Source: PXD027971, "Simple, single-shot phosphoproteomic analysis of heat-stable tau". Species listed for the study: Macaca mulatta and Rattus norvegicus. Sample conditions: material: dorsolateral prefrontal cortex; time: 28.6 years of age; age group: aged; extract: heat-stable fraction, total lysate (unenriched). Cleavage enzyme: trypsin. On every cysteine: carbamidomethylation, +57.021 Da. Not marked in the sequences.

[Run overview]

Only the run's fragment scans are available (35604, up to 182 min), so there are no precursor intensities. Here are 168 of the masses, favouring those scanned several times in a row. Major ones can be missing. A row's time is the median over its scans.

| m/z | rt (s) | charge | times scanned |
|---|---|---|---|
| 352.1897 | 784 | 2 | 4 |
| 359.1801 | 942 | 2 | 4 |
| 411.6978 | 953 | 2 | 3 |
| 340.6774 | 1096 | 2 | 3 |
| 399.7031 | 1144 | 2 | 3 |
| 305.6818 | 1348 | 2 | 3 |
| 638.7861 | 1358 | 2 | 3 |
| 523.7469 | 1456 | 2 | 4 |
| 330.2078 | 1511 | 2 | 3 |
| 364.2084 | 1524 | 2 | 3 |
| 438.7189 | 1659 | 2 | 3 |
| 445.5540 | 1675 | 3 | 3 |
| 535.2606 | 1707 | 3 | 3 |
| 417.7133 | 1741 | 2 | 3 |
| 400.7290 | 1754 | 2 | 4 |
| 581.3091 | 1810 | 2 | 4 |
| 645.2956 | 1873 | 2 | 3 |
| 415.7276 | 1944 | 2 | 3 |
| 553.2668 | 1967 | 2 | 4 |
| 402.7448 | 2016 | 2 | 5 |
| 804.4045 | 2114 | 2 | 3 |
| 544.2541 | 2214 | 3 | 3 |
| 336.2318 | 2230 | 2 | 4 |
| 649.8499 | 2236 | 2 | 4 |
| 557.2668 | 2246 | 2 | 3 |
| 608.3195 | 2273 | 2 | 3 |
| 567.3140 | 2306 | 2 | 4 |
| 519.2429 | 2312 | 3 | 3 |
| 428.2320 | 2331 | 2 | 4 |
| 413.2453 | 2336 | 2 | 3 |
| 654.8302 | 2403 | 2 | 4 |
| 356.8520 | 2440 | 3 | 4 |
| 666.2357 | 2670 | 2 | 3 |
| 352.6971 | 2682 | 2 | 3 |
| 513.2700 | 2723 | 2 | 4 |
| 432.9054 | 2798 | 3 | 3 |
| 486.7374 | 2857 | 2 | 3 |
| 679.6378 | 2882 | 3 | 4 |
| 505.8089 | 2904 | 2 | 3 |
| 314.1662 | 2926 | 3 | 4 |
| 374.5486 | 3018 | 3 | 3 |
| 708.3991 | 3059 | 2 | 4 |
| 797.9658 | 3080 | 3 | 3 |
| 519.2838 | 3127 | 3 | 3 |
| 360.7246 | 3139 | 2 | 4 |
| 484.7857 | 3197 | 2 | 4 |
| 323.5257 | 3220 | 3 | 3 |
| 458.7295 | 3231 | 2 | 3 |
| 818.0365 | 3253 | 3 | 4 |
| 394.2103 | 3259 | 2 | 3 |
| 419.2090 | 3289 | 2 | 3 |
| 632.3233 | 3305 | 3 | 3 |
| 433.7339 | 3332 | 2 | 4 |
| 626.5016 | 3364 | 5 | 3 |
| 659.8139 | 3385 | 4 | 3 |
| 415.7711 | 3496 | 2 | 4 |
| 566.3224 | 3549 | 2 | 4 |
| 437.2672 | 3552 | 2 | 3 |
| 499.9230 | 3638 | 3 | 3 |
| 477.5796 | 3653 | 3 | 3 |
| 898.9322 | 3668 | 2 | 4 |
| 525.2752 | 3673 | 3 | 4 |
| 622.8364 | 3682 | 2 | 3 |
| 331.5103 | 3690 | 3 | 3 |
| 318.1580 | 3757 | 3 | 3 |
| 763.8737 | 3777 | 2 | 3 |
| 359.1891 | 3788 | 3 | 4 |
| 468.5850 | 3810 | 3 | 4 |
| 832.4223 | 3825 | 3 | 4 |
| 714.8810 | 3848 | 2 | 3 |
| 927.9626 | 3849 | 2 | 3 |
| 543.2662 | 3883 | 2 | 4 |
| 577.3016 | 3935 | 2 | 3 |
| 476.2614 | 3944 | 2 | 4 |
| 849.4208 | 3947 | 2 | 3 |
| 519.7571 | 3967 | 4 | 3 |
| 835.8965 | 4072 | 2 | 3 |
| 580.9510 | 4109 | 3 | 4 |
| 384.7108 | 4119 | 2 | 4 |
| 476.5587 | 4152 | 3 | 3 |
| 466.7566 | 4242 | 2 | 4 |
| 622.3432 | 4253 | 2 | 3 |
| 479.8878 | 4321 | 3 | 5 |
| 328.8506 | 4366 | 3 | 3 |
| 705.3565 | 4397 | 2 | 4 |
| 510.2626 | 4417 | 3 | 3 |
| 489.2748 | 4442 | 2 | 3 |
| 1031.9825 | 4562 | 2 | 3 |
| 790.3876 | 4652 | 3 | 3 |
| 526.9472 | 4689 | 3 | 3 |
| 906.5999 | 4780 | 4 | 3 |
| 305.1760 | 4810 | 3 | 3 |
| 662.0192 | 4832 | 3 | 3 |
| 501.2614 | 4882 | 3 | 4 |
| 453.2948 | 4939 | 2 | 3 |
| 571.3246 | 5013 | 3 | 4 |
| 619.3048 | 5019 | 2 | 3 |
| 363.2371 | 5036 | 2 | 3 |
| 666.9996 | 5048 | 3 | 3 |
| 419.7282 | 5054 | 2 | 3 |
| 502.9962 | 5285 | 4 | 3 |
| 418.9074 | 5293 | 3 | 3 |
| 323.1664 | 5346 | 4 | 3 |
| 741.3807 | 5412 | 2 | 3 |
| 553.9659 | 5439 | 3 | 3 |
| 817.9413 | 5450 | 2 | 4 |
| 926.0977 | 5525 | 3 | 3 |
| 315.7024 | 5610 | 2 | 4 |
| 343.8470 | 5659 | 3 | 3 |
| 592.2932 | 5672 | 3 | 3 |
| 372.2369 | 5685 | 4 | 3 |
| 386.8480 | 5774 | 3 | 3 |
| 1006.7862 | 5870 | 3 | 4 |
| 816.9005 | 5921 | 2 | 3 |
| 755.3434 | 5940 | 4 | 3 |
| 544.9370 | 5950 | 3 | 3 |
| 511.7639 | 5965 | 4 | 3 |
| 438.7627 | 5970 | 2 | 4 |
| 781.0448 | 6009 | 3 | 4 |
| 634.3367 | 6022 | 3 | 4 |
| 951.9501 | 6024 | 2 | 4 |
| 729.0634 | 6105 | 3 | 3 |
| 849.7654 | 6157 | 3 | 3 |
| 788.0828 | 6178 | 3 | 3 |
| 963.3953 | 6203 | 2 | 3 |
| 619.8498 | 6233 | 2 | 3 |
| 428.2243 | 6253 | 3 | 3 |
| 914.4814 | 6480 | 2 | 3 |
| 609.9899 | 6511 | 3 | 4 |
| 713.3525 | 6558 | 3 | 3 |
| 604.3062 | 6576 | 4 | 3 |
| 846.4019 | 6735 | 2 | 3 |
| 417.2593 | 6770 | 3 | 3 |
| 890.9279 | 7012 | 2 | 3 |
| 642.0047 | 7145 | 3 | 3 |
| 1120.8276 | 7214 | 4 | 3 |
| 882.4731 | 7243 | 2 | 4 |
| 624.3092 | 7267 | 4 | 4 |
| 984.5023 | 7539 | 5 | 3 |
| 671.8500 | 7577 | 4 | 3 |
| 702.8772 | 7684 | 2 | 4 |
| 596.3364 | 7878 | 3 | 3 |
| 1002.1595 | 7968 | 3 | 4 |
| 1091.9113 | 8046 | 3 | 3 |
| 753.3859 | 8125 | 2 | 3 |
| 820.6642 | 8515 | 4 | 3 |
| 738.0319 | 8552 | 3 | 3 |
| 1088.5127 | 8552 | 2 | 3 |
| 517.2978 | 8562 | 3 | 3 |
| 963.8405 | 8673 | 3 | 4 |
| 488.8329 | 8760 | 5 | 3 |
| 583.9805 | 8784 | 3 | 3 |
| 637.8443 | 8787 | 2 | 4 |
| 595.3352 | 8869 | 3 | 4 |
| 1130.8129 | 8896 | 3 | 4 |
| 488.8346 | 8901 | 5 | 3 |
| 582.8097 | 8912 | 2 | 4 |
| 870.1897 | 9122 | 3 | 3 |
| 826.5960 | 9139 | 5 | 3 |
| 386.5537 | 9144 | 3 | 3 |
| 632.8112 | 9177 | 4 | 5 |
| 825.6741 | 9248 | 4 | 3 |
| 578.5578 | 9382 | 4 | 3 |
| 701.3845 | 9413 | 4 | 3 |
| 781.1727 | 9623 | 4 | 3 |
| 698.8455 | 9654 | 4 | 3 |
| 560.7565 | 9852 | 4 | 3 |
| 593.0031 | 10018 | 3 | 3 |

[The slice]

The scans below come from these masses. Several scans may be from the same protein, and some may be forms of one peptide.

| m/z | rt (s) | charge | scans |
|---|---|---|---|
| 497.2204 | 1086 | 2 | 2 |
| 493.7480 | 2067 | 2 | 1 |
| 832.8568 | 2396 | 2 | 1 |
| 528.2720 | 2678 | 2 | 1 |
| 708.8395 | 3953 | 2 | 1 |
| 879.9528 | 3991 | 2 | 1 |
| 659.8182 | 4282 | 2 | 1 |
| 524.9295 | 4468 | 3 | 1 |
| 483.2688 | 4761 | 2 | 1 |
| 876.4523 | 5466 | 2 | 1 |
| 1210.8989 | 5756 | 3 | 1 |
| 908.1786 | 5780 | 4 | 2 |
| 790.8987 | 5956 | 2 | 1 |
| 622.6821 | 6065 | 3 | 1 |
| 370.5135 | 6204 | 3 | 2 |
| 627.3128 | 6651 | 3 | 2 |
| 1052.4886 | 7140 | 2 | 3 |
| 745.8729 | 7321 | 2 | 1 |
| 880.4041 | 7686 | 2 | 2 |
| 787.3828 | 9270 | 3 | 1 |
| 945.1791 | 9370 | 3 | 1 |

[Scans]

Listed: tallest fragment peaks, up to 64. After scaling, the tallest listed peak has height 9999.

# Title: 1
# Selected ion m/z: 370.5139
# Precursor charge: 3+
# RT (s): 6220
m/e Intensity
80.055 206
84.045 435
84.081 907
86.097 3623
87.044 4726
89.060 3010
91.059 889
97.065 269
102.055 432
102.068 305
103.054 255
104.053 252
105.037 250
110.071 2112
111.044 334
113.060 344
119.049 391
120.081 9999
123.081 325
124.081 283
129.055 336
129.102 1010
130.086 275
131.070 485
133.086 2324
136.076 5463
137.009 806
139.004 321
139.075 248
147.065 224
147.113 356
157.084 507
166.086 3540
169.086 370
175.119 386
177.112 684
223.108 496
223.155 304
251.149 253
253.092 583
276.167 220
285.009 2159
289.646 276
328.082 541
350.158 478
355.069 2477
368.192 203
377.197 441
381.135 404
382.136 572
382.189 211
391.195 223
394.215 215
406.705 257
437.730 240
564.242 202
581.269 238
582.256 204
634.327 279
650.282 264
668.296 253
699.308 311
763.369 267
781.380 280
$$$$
Interpretation: AKHDELSYF
Est. probability: 90%
Other candidates: none found
Protein: Cystatin-B (CSTB, H9EXJ7)
Assignments:
84.045: imm(E-H2O)
84.081: imm(K-NH3)
86.097: imm(L/I)
102.055: imm(E)
110.071: imm(H)
120.081: imm(F)
136.076: imm(Y)
166.086: y1
253.092: HD internal
382.136: HDE internal
382.189: b7-H2O++
391.195: b7++
564.242: b5-NH3
581.269: b5
763.369: b7-H2O
781.380: b7

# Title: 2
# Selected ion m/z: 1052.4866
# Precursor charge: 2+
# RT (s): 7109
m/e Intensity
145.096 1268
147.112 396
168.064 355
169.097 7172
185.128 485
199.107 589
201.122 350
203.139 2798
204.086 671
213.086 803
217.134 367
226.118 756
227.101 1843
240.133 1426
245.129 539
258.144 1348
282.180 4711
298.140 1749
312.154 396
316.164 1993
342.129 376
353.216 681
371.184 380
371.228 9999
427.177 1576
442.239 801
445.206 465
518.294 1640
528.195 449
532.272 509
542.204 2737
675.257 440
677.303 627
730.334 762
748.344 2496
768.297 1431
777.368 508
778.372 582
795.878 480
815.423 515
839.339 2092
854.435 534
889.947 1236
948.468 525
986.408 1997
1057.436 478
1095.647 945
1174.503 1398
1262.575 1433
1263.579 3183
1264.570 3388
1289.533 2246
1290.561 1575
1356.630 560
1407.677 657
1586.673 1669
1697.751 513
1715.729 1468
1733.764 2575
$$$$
Interpretation: TDKSSASAPDVDDPEAFPALA
Est. probability: 90%
Other candidates: none found
Protein: Hyaluronan/mRNA-binding protein domain-containing protein (EGK_00864, G7MHJ1)
Assignments:
185.128: y2-H2O
203.139: y2
282.180: PAL internal
298.140: PEA internal
312.154: PDV internal
316.164: AFP internal
342.129: DPE internal
353.216: y4-H2O
371.228: y4
427.177: PDVD internal
445.206: PEAF internal
518.294: y5
542.204: PDVDD internal
677.303: b7
730.334: b8-H2O
748.344: b8
815.423: y8
1174.503: b12
1289.533: b13
1356.630: y13
1586.673: b16
1715.729: b17-H2O
1733.764: b17

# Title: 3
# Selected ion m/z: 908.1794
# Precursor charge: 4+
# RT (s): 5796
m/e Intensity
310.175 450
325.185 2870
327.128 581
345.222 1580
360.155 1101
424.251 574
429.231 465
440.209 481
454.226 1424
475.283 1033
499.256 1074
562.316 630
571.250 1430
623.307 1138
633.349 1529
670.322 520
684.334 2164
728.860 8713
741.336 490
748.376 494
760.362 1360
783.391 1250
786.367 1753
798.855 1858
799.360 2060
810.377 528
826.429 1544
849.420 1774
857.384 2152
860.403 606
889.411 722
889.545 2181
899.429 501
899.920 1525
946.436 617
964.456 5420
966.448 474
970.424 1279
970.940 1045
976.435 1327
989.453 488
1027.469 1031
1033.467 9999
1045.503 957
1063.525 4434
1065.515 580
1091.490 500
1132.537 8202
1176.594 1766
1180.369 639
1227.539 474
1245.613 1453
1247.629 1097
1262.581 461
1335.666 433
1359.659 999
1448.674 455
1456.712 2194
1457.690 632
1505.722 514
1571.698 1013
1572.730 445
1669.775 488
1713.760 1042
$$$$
Interpretation: SLVEPKEDEKGGDVDDPENQNSALVDTDASGGLTK
Est. probability: 90%
Other candidates: none found
Protein: A-kinase anchor protein 12 isoform 1 (AKAP12, H9G276)
Assignments:
429.231: b4
475.283: y5
562.316: y6
633.349: y7
748.376: y8
849.420: y9
857.384: b16++
889.411: b25+++
946.436: y10-H2O
964.456: y10
970.424: b18++
1027.469: b19++
1045.503: y11-H2O
1063.525: y11
1091.490: b20++
1176.594: y12
1227.539: b23++
1247.629: y13
1713.760: b16
Probable second peptide in the scan: IMDPNIVGSEHYDVAR [z=2] - y3 345.222, b3 360.155, b5 571.250, y5 623.307, b6 684.334, y6 760.362, y8 976.435, y11 1245.613, y12 1359.659, y13 1456.712

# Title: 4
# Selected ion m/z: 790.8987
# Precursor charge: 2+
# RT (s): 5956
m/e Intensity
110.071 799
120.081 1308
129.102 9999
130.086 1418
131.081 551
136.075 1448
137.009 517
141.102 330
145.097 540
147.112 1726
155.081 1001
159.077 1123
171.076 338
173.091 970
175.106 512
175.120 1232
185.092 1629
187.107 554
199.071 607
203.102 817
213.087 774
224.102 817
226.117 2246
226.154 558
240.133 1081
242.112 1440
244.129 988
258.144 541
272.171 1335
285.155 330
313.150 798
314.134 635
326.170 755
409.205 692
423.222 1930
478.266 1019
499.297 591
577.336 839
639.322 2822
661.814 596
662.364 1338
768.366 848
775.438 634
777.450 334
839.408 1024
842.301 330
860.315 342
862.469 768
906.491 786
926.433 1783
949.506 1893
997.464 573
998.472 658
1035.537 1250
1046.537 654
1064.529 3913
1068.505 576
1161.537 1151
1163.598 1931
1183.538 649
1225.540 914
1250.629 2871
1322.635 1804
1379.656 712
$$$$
Interpretation: ATSASVDSSLYNLPR
Est. probability: 99%
Other candidates: none found
Protein: GRB2 associated binding protein 1 (GAB1, F7HS52)
Assignments:
136.075: imm(Y)
145.097: a2
155.081: b2-H2O
173.091: b2
175.120: y1
240.133: ASV-H2O internal
242.112: b3-H2O
258.144: ASV internal
272.171: y2
313.150: b4-H2O
423.222: y7-NH3++
499.297: y4
662.364: y5
775.438: y6
862.469: y7
949.506: y8
1046.537: y9-H2O
1064.529: y9
1163.598: y10
1250.629: y11

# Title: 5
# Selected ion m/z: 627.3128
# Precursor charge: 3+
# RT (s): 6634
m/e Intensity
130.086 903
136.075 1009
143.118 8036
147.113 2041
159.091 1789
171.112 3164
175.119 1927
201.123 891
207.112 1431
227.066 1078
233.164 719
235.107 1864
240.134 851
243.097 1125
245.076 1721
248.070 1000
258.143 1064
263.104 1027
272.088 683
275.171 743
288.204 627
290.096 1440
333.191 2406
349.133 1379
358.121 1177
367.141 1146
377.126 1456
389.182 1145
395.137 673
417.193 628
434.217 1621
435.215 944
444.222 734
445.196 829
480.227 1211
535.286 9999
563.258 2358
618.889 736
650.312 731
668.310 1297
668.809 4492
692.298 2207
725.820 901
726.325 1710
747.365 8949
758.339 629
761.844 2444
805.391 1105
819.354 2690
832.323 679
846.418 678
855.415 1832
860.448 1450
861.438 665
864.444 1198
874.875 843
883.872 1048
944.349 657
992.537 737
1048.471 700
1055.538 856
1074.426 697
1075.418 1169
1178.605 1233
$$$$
Interpretation: GLSSDLEGEKTTSLEWK
Est. probability: 90%
Other candidates: none found
Protein: A-kinase anchor protein 12 isoform 1 (AKAP12, H9G276)
Assignments:
130.086: y1-NH3
143.118: a2
147.113: y1
159.091: imm(W)
171.112: b2
240.134: b3-H2O
258.143: b3
272.088: SSD-H2O internal
290.096: SSD internal
333.191: y2
444.222: y3-H2O
855.415: y15++
864.444: y7
992.537: y8
1178.605: y10

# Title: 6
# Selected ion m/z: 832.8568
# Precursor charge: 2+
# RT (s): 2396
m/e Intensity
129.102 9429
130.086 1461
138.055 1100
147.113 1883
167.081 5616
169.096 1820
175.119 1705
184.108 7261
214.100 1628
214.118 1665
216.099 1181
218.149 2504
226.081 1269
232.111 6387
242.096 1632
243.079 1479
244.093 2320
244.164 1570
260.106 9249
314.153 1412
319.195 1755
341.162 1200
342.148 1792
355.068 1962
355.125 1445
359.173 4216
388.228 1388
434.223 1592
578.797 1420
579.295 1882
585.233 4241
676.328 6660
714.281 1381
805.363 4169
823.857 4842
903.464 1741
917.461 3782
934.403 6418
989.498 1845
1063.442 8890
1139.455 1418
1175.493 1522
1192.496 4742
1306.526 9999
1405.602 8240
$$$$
Interpretation: QMVNEEEENQDTAK
Est. probability: 99%
Other candidates: none found
Protein: Nexilin (NEXN, F7H6A4)
Assignments:
129.102: y1-H2O
130.086: y1-NH3
147.113: y1
214.118: VN internal
216.099: NE-CO internal
218.149: y2
226.081: NE-H2O internal
232.111: a2
242.096: b2-H2O
243.079: b2-NH3
244.093: NE internal
260.106: b2
319.195: y3
341.162: b3-H2O
342.148: b3-NH3
359.173: b3
434.223: y4
585.233: b5-NH3
676.328: y6
714.281: b6-NH3
805.363: y7
823.857: p-H2O++
934.403: y8
1063.442: y9
1192.496: y10
1306.526: y11
1405.602: y12

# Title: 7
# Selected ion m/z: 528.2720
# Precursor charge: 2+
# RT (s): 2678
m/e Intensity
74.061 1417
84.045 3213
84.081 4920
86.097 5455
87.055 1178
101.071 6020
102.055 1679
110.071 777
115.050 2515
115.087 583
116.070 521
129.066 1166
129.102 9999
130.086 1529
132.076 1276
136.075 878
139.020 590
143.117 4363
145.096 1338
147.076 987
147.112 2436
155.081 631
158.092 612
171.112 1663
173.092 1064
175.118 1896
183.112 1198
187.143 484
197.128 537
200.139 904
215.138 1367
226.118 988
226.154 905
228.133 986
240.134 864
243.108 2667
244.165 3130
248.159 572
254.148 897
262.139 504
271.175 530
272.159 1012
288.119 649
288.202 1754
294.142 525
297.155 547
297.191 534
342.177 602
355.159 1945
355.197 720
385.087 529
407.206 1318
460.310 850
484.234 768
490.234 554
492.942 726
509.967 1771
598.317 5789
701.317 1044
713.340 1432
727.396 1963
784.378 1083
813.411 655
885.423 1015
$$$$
Interpretation: GLTADPQEPK
Est. probability: 99%
Other candidates: none found
Protein: Capping protein inhibiting regulator of actin dynamics (CRACD, A0A1D5R6L4)
Assignments:
74.061: imm(T)
84.045: imm(E-H2O)
84.081: imm(K-NH3)
86.097: imm(L/I)
101.071: imm(Q)
102.055: imm(E)
129.102: y1-H2O
130.086: y1-NH3
143.117: a2
147.112: y1
171.112: b2
226.154: y2-H2O
244.165: y2
254.148: b3-H2O
272.159: b3
288.119: TAD internal
355.159: PQE internal
355.197: y3-H2O
484.234: y4-NH3
598.317: y5
713.340: y6
784.378: y7
885.423: y8

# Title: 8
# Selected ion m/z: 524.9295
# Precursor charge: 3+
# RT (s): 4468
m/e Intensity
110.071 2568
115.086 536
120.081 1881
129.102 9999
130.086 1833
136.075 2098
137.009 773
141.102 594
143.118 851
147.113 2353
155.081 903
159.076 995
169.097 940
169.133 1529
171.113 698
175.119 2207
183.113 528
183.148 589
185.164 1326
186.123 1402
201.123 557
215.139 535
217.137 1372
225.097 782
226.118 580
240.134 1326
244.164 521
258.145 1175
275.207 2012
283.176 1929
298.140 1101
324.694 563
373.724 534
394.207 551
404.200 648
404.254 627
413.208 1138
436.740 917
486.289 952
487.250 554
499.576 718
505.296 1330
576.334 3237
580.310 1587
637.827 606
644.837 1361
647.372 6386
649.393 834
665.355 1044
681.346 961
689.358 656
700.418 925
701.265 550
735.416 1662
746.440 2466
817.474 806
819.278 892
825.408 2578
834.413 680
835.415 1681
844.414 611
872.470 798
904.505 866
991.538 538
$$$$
Interpretation: NPSDSTVHSPFTKR
Est. probability: 99%
Other candidates: none found
Protein: Ubiquitin associated protein 2 like (UBAP2L, A0A5F8AAG3)
Assignments:
110.071: imm(H)
120.081: imm(F)
175.119: y1
324.694: y5++
436.740: y7++
580.310: y10++
637.827: y11++
681.346: y12++
735.416: y6
872.470: y7

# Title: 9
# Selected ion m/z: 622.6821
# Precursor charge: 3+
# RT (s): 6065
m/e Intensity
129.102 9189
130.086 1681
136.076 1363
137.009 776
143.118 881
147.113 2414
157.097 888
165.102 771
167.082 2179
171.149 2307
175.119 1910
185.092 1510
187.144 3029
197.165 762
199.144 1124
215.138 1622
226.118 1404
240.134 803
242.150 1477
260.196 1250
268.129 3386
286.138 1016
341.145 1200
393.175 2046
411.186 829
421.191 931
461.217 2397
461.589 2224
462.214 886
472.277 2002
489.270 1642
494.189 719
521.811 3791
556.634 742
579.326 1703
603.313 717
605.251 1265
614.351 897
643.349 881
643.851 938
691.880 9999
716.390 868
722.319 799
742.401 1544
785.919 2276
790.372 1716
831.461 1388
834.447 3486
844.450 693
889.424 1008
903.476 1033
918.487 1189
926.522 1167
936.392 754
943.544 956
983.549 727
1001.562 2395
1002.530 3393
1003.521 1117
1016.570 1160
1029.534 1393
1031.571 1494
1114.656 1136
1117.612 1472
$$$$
Interpretation: VVPSTPQDVPAFVRPTR
Est. probability: 99%
Other candidates: none found
Protein: non-specific serine/threonine protein kinase (WNK2, F6RC61)
Assignments:
171.149: a2
175.119: y1
199.144: b2
268.129: PST-H2O internal
286.138: PST internal
341.145: PQD internal
472.277: y8++
521.811: y9++
556.634: y15+++
579.326: y10++
643.349: y11++
643.851: y11++ isotope
691.880: y12++
742.401: y13++
785.919: y14++
834.447: y15++
926.522: y8-NH3
943.544: y8
1002.530: b10-H2O

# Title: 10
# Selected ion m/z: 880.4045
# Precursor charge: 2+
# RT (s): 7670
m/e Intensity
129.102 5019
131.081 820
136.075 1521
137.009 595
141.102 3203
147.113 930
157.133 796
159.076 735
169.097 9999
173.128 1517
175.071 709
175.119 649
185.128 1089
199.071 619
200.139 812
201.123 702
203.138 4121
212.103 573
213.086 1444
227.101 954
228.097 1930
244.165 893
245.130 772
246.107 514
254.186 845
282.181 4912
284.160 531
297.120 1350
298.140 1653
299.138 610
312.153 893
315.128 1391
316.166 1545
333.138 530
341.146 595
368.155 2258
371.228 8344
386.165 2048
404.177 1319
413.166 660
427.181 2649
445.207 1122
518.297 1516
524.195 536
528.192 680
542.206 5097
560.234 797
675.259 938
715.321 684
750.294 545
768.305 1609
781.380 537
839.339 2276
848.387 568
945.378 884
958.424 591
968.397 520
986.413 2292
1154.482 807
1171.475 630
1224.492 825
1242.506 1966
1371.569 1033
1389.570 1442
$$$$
Against scan 2, this peptide measures about 344.16 Da lighter. Shared peaks include scan 2's y2, y4 and y5. Moved by the same mass: that scan's b7 to 333.138 (b4 here), b8 to 404.177 (b5 here), b13 to 945.378 (b10 here), b16 to 1242.506 (b13 here), b17 to 1389.570 (b14 here).
Interpretation: SSASAPDVDDPEAFPALA
Est. probability: 99%
Other candidates: none found
Protein: Hyaluronan/mRNA-binding protein domain-containing protein (EGK_00864, G7MHJ1)
Assignments:
175.071: b2
185.128: y2-H2O
203.138: y2
228.097: b3-H2O
246.107: b3
282.181: PAL internal
298.140: PEA internal
312.153: PDV internal
315.128: b4-H2O
316.166: AFP internal
333.138: b4
371.228: y4
386.165: b5-H2O
404.177: b5
413.166: DPEA internal
427.181: PDVD internal
445.207: PEAF internal
518.297: y5
542.206: PDVDD internal
715.321: b8
945.378: b10
1171.475: b12
1224.492: b13-H2O
1242.506: b13
1371.569: b14-H2O
1389.570: b14

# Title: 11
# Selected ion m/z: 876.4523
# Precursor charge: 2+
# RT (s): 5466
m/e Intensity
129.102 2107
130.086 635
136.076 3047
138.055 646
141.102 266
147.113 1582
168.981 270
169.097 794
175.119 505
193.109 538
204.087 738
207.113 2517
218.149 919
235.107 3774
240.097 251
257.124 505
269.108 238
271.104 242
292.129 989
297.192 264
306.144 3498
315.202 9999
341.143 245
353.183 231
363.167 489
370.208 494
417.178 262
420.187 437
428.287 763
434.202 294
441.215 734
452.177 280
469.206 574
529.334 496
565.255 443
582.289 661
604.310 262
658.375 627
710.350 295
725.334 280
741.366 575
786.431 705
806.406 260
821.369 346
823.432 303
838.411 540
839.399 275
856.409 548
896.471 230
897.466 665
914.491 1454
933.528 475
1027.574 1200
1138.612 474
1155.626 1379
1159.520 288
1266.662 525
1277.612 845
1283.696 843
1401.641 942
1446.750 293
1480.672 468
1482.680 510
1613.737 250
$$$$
Interpretation: YAAYQQLQQETIPAK
Est. probability: 99%
Other candidates: none found
Protein: Sulfiredoxin (SRXN1, F7H9B2)
Assignments:
129.102: y1-H2O
130.086: y1-NH3
136.076: imm(Y)
141.102: PA-CO internal
147.113: y1
169.097: PA internal
207.113: a2
218.149: y2
235.107: b2
257.124: QQ internal
292.129: YQ internal
297.192: y3-H2O
306.144: b3
315.202: y3
363.167: AYQ internal
370.208: QQL internal
420.187: YQQ internal
428.287: y4
434.202: AAYQ internal
441.215: a4
469.206: b4
529.334: y5
658.375: y6
786.431: y7
838.411: b7
896.471: y8-H2O
897.466: y8-NH3
914.491: y8
1027.574: y9
1138.612: y10-NH3
1155.626: y10
1266.662: y11-NH3
1283.696: y11
1446.750: y12

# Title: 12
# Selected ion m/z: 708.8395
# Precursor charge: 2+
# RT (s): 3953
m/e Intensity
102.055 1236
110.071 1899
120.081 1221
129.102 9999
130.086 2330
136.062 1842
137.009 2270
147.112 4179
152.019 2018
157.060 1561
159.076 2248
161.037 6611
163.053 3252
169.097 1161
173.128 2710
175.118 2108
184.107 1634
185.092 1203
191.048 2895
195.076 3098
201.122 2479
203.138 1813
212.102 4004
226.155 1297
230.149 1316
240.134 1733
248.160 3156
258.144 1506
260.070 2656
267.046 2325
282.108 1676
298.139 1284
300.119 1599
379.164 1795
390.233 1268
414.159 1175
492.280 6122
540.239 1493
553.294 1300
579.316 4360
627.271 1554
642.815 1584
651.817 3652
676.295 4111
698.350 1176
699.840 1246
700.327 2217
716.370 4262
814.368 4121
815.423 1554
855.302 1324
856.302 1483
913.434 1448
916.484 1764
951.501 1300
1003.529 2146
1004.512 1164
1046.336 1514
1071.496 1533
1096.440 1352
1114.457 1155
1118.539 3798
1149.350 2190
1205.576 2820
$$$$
Interpretation: NPSDSTVHSPFTK
Est. probability: 99%
Other candidates: none found
Protein: Ubiquitin associated protein 2 like (UBAP2L, A0A5F8AAG3)
Assignments:
110.071: imm(H)
120.081: imm(F)
129.102: y1-H2O
130.086: y1-NH3
147.112: y1
173.128: TV-CO internal
184.107: a2
185.092: PS internal
195.076: b2-NH3
201.122: TV internal
212.102: b2
230.149: y2-H2O
248.160: y2
282.108: b3-NH3
300.119: PSD internal
414.159: b4
492.280: y4
579.316: y5
627.271: b12-NH3++
642.815: y12-H2O++
651.817: y12++
699.840: p-H2O++
700.327: p-NH3++
716.370: y6
916.484: y8
1118.539: y10
1205.576: y11

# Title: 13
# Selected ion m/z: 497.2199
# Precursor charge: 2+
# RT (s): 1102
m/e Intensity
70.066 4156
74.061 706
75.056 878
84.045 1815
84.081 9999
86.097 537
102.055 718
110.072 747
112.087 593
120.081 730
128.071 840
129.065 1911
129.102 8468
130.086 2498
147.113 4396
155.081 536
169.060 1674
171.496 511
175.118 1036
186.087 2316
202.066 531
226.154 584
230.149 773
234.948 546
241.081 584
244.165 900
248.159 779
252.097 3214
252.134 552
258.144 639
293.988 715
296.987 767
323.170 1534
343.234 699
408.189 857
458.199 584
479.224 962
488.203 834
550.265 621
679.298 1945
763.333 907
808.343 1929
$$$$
Interpretation: GQEEAACTK
Est. probability: 99%
Other candidates: none found
Protein: A-kinase anchor protein 12 isoform 1 (AKAP12, H9G276)
Assignments:
74.061: imm(T)
84.045: imm(E-H2O)
84.081: imm(K-NH3)
102.055: imm(E)
129.102: y1-H2O
130.086: y1-NH3
147.113: y1
169.060: b2-NH3
186.087: b2
230.149: y2-H2O
248.159: y2
408.189: y3
479.224: y4
488.203: p-H2O++
550.265: y5
679.298: y6
808.343: y7

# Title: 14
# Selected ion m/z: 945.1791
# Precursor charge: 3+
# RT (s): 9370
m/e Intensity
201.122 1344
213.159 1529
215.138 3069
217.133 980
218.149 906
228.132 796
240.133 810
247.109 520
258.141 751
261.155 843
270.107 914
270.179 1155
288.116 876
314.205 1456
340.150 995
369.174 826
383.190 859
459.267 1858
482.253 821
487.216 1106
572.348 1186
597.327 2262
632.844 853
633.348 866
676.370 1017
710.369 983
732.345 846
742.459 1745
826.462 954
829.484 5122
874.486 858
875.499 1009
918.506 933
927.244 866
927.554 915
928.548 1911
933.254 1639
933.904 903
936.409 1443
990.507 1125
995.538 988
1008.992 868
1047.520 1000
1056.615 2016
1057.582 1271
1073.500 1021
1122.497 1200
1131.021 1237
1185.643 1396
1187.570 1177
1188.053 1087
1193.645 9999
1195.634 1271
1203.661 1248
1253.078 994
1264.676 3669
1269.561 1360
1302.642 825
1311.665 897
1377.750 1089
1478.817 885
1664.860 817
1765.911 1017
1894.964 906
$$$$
Interpretation: VLGETVNILETGETLAPTGAHLVLEEK
Est. probability: 90%
Other candidates: none found
Protein: A-kinase anchor protein 12 isoform 1 (AKAP12, H9G276)
Assignments:
213.159: b2
258.141: y2-H2O
270.107: GET-H2O internal
270.179: b3
288.116: GET internal
482.253: b5-H2O
597.327: y11++
632.844: y12++
633.348: y12++ isotope
826.462: b8
995.538: y9
1193.645: y11
1264.676: y12
1377.750: y13
1478.817: y14
1664.860: y16
1765.911: y17
1894.964: y18

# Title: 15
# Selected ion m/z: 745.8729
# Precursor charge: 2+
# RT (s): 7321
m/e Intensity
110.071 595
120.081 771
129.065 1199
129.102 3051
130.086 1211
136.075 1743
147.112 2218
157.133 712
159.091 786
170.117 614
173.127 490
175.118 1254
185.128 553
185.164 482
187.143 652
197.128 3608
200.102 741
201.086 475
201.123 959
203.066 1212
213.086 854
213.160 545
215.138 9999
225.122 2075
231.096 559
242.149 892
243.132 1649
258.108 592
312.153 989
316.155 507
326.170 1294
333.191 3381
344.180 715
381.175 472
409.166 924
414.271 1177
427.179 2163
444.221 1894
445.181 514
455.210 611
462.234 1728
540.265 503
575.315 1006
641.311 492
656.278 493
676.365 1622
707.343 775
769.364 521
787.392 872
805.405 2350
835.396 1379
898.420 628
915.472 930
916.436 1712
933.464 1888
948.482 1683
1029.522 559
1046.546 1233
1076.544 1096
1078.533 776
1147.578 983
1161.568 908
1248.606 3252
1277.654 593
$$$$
Interpretation: EISDLQETIEWK
Est. probability: 99%
Other candidates: none found
Protein: LRR binding FLII interacting protein 1 (LRRFIP1, F7FEW0)
Assignments:
129.102: y1-H2O
130.086: y1-NH3
147.112: y1
159.091: imm(W)
173.127: IS-CO internal
201.123: IS internal
203.066: SD internal
215.138: a2
225.122: b2-H2O
242.149: LQ internal
243.132: b2
258.108: QE internal
312.153: b3-H2O
333.191: y2
427.179: b4-H2O
444.221: y3-H2O
462.234: y3
540.265: b5-H2O
575.315: y4
676.365: y5
787.392: y6-H2O
805.405: y6
898.420: b8-H2O
933.464: y7
1046.546: y8
1161.568: y9
1248.606: y10
Probable second peptide in the scan: ETLAQLQQEFQR [z=2] - y1 175.118, b2 231.096, b3 344.180, y5 707.343, y7 948.482, y8 1076.544, y9 1147.578

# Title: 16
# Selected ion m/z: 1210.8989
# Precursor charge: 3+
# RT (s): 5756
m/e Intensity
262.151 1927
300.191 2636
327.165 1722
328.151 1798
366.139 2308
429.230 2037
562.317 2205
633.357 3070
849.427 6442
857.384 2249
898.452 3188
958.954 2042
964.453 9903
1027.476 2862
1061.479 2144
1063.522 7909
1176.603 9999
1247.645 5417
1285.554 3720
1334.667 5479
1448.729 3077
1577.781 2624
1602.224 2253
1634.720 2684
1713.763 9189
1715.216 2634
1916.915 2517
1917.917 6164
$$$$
Interpretation: SLVEPKEDEKGGDVDDPENQNSALVDTDASGGLTK picked at isotope +1
Est. probability: 85%
Other candidates: none found
Protein: A-kinase anchor protein 12 isoform 1 (AKAP12, H9G276)
Assignments:
300.191: b3
429.230: b4
562.317: y6
633.357: y7
849.427: y9
857.384: b16++
898.452: b8
958.954: y19++
964.453: y10
1027.476: b9
1063.522: y11
1176.603: y12
1247.645: y13
1334.667: y14
1448.729: y15
1713.763: b16
1916.915: y19
1917.917: y19 isotope

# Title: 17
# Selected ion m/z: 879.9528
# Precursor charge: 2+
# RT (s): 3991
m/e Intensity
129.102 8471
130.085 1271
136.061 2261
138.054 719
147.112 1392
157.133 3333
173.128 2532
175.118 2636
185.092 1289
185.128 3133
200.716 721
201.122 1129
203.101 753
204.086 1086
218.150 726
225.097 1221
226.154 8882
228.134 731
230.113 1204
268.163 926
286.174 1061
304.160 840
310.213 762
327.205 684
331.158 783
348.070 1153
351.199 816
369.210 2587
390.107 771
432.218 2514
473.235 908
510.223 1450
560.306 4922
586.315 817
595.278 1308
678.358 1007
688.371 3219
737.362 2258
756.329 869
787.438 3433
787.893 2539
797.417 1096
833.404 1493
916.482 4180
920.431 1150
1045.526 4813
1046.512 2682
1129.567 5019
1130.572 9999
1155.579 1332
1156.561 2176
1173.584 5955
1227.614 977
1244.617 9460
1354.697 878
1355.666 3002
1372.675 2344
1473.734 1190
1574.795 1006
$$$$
Interpretation: AITTQAQEEVQKQER
Est. probability: 99%
Other candidates: none found
Protein: A-kinase anchor protein 12 isoform 1 (AKAP12, H9G276)
Assignments:
157.133: a2
175.118: y1
185.092: TT-H2O internal
185.128: b2
203.101: TT internal
228.134: VQ internal
230.113: TQ internal
268.163: b3-H2O
286.174: b3
304.160: y2
331.158: TTQ internal
369.210: b4-H2O
432.218: y3
560.306: y4
586.315: b6
688.371: y5
737.362: y12++
787.438: y6
787.893: y13++
916.482: y7
1045.526: y8
1155.579: y9-H2O
1156.561: y9-NH3
1173.584: y9
1244.617: y10
1355.666: y11-NH3
1372.675: y11
1473.734: y12

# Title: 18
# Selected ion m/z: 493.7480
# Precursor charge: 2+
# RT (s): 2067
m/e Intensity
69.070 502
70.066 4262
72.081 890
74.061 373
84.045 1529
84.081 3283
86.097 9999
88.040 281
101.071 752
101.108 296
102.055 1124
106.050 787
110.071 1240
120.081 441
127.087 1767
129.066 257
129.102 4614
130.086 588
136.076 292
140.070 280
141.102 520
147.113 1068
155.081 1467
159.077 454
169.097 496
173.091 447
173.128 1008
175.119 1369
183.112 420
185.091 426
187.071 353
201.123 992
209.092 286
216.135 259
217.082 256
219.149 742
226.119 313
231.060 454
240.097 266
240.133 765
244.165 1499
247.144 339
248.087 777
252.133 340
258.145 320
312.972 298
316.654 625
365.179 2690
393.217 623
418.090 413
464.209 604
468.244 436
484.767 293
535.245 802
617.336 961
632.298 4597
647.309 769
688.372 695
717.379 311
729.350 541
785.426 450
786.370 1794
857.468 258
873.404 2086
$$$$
Interpretation: ISGPPASSDR
Est. probability: 99%
Other candidates: none found
Protein: Src homology 2 domain containing F (SHF, A0A5F8ATP9)
Assignments:
70.066: imm(P)
86.097: imm(L/I)
88.040: imm(D)
127.087: GP-CO internal
141.102: PA-CO internal
155.081: GP internal
159.077: AS internal
169.097: PA internal
173.128: a2
175.119: y1
183.112: b2-H2O
201.123: b2
240.133: b3-H2O
252.133: GPP internal
258.145: b3
316.654: y6++
365.179: y7++
464.209: y4
535.245: y5
632.298: y6
729.350: y7
786.370: y8
873.404: y9

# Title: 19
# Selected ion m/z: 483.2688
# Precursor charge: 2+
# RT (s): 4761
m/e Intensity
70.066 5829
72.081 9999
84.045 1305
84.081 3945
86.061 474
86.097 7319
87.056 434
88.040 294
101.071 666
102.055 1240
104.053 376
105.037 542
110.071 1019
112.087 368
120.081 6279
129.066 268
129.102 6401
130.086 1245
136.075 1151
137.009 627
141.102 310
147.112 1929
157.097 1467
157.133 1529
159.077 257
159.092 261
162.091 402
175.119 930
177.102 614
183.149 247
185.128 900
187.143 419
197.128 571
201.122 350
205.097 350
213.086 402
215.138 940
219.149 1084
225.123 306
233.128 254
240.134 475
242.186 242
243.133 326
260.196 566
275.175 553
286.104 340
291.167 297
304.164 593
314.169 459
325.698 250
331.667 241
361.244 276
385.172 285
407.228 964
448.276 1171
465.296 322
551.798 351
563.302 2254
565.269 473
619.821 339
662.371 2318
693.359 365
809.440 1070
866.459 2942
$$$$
Interpretation: VGFVDSTIK
Est. probability: 99%
Other candidates: none found
Protein: non-specific serine/threonine protein kinase (WNK2, F6RC61)
Assignments:
72.081: imm(V)
84.081: imm(K-NH3)
86.097: imm(L/I)
88.040: imm(D)
120.081: imm(F)
129.102: a2
130.086: y1-NH3
147.112: y1
157.097: b2
177.102: GF-CO internal
187.143: TI-CO internal
197.128: TI-H2O internal
205.097: GF internal
215.138: TI internal
242.186: y2-H2O
260.196: y2
304.164: b3
361.244: y3
448.276: y4
563.302: y5
662.371: y6
809.440: y7
866.459: y8

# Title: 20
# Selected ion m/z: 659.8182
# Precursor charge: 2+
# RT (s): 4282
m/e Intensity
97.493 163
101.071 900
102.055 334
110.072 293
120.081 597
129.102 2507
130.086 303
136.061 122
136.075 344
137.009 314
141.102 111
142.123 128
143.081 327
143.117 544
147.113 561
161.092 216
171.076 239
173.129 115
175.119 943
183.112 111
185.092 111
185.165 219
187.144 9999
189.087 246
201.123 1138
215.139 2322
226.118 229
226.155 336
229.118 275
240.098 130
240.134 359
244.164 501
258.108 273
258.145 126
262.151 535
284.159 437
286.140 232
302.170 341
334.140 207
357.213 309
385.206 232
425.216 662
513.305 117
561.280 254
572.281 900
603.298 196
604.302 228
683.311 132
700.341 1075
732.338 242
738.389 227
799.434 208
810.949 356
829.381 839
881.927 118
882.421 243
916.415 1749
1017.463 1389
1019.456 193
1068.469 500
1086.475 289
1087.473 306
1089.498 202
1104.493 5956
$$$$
Interpretation: TLSTSEQFYSR
Est. probability: 99%
Other candidates: none found
Protein: Shroom family member 2 (SHROOM2, F7HNU4)
Assignments:
101.071: imm(Q)
102.055: imm(E)
120.081: imm(F)
136.075: imm(Y)
161.092: ST-CO internal
171.076: ST-H2O internal
173.129: LS-CO internal
175.119: y1
183.112: LS-H2O internal
187.144: a2
189.087: ST internal
201.123: LS internal
215.139: b2
240.098: EQ-H2O internal
258.108: EQ internal
262.151: y2
284.159: b3-H2O
302.170: b3
385.206: b4-H2O
425.216: y3
572.281: y4
683.311: y5-NH3
700.341: y5
829.381: y6
916.415: y7
1017.463: y8
1086.475: y9-H2O
1087.473: y9-NH3
1104.493: y9

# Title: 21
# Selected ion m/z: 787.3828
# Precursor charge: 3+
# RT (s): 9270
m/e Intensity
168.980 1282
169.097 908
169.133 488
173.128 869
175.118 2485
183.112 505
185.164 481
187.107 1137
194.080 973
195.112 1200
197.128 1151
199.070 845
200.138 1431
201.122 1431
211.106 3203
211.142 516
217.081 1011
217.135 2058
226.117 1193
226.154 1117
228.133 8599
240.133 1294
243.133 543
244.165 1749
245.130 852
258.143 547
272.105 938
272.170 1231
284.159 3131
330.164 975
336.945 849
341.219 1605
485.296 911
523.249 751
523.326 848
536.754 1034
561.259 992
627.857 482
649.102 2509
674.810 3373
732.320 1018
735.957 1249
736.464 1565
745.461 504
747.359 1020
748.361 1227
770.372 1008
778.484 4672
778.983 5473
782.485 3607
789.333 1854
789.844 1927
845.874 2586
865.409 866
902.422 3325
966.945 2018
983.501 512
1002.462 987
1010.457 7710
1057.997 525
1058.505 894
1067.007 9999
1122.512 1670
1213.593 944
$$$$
Interpretation: VQLSELLNDFEERPEEQER
Est. probability: 99%
Other candidates: none found
Protein: Capping protein inhibiting regulator of actin dynamics (CRACD, A0A1D5R6L4)
Assignments:
173.128: LS-CO internal
175.118: y1
183.112: LS-H2O internal
199.070: SE-H2O internal
200.138: a2
201.122: LS internal
211.106: b2-NH3
217.081: SE internal
228.133: b2
243.133: EL internal
330.164: LSE internal
341.219: b3
536.754: y8++
561.259: y4
674.810: y10++
732.320: y11++
789.333: y12++
845.874: y13++
902.422: y14++
966.945: y15++
1010.457: y16++
1057.997: y17-H2O++
1058.505: y17-NH3++
1067.007: y17++
1122.512: y18-NH3++

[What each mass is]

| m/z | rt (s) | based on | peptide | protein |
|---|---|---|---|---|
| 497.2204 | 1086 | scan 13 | GQEEAACTK | AKAP12 |
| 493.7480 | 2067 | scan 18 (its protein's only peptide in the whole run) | ISGPPASSDR | SHF (rests on one peptide) |
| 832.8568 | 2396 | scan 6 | QMVNEEEENQDTAK | NEXN |
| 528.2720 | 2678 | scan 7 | GLTADPQEPK | CRACD |
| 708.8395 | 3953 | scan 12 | NPSDSTVHSPFTK | UBAP2L |
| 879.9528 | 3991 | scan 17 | AITTQAQEEVQKQER | AKAP12 |
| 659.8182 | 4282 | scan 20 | TLSTSEQFYSR | SHROOM2 |
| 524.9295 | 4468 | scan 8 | NPSDSTVHSPFTKR | UBAP2L |
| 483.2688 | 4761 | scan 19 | VGFVDSTIK | WNK2 |
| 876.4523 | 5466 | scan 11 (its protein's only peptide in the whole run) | YAAYQQLQQETIPAK | SRXN1 (rests on one peptide) |
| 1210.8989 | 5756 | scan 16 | SLVEPKEDEKGGDVDDPENQNSALVDTDASGGLTK picked at isotope +1 | AKAP12 |
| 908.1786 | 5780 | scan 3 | SLVEPKEDEKGGDVDDPENQNSALVDTDASGGLTK | AKAP12 |
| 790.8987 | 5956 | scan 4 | ATSASVDSSLYNLPR | GAB1 |
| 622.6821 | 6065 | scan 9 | VVPSTPQDVPAFVRPTR | WNK2 |
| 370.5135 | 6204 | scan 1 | AKHDELSYF | CSTB |
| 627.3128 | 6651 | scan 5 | GLSSDLEGEKTTSLEWK | AKAP12 |
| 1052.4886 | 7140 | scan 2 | TDKSSASAPDVDDPEAFPALA | Hyaluronan/mRNA-binding protein domain-containing protein (G7MHJ1) |
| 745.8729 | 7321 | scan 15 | EISDLQETIEWK | LRRFIP1 |
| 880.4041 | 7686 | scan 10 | SSASAPDVDDPEAFPALA | Hyaluronan/mRNA-binding protein domain-containing protein (G7MHJ1) |
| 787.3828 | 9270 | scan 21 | VQLSELLNDFEERPEEQER | CRACD |
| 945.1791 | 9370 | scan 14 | VLGETVNILETGETLAPTGAHLVLEEK | AKAP12 |

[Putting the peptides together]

- Scans 2 and 10: 2 peptides of Hyaluronan/mRNA-binding protein domain-containing protein (EGK_00864, G7MHJ1). These scans cover residues 388-408 of its 408 residues.
- Scans 3, 5, 13, 14, 16 and 17: 5 peptides of A-kinase anchor protein 12 isoform 1 (AKAP12, H9G276). These scans cover residues 1401-1409, 1430-1456, 1495-1511, 1692-1726 and 1759-1773 of its 1783 residues.
- Scans 7 and 21: 2 peptides of Capping protein inhibiting regulator of actin dynamics (CRACD, A0A1D5R6L4). These scans cover residues 434-452 and 572-581 of its 1240 residues.
- Scans 8 and 12: 2 peptides of Ubiquitin associated protein 2 like (UBAP2L, A0A5F8AAG3). These scans cover residues 408-421 of its 1162 residues.
- Scans 9 and 19: 2 peptides of non-specific serine/threonine protein kinase (WNK2, F6RC61). These scans cover residues 1555-1563 and 1682-1698 of its 2275 residues.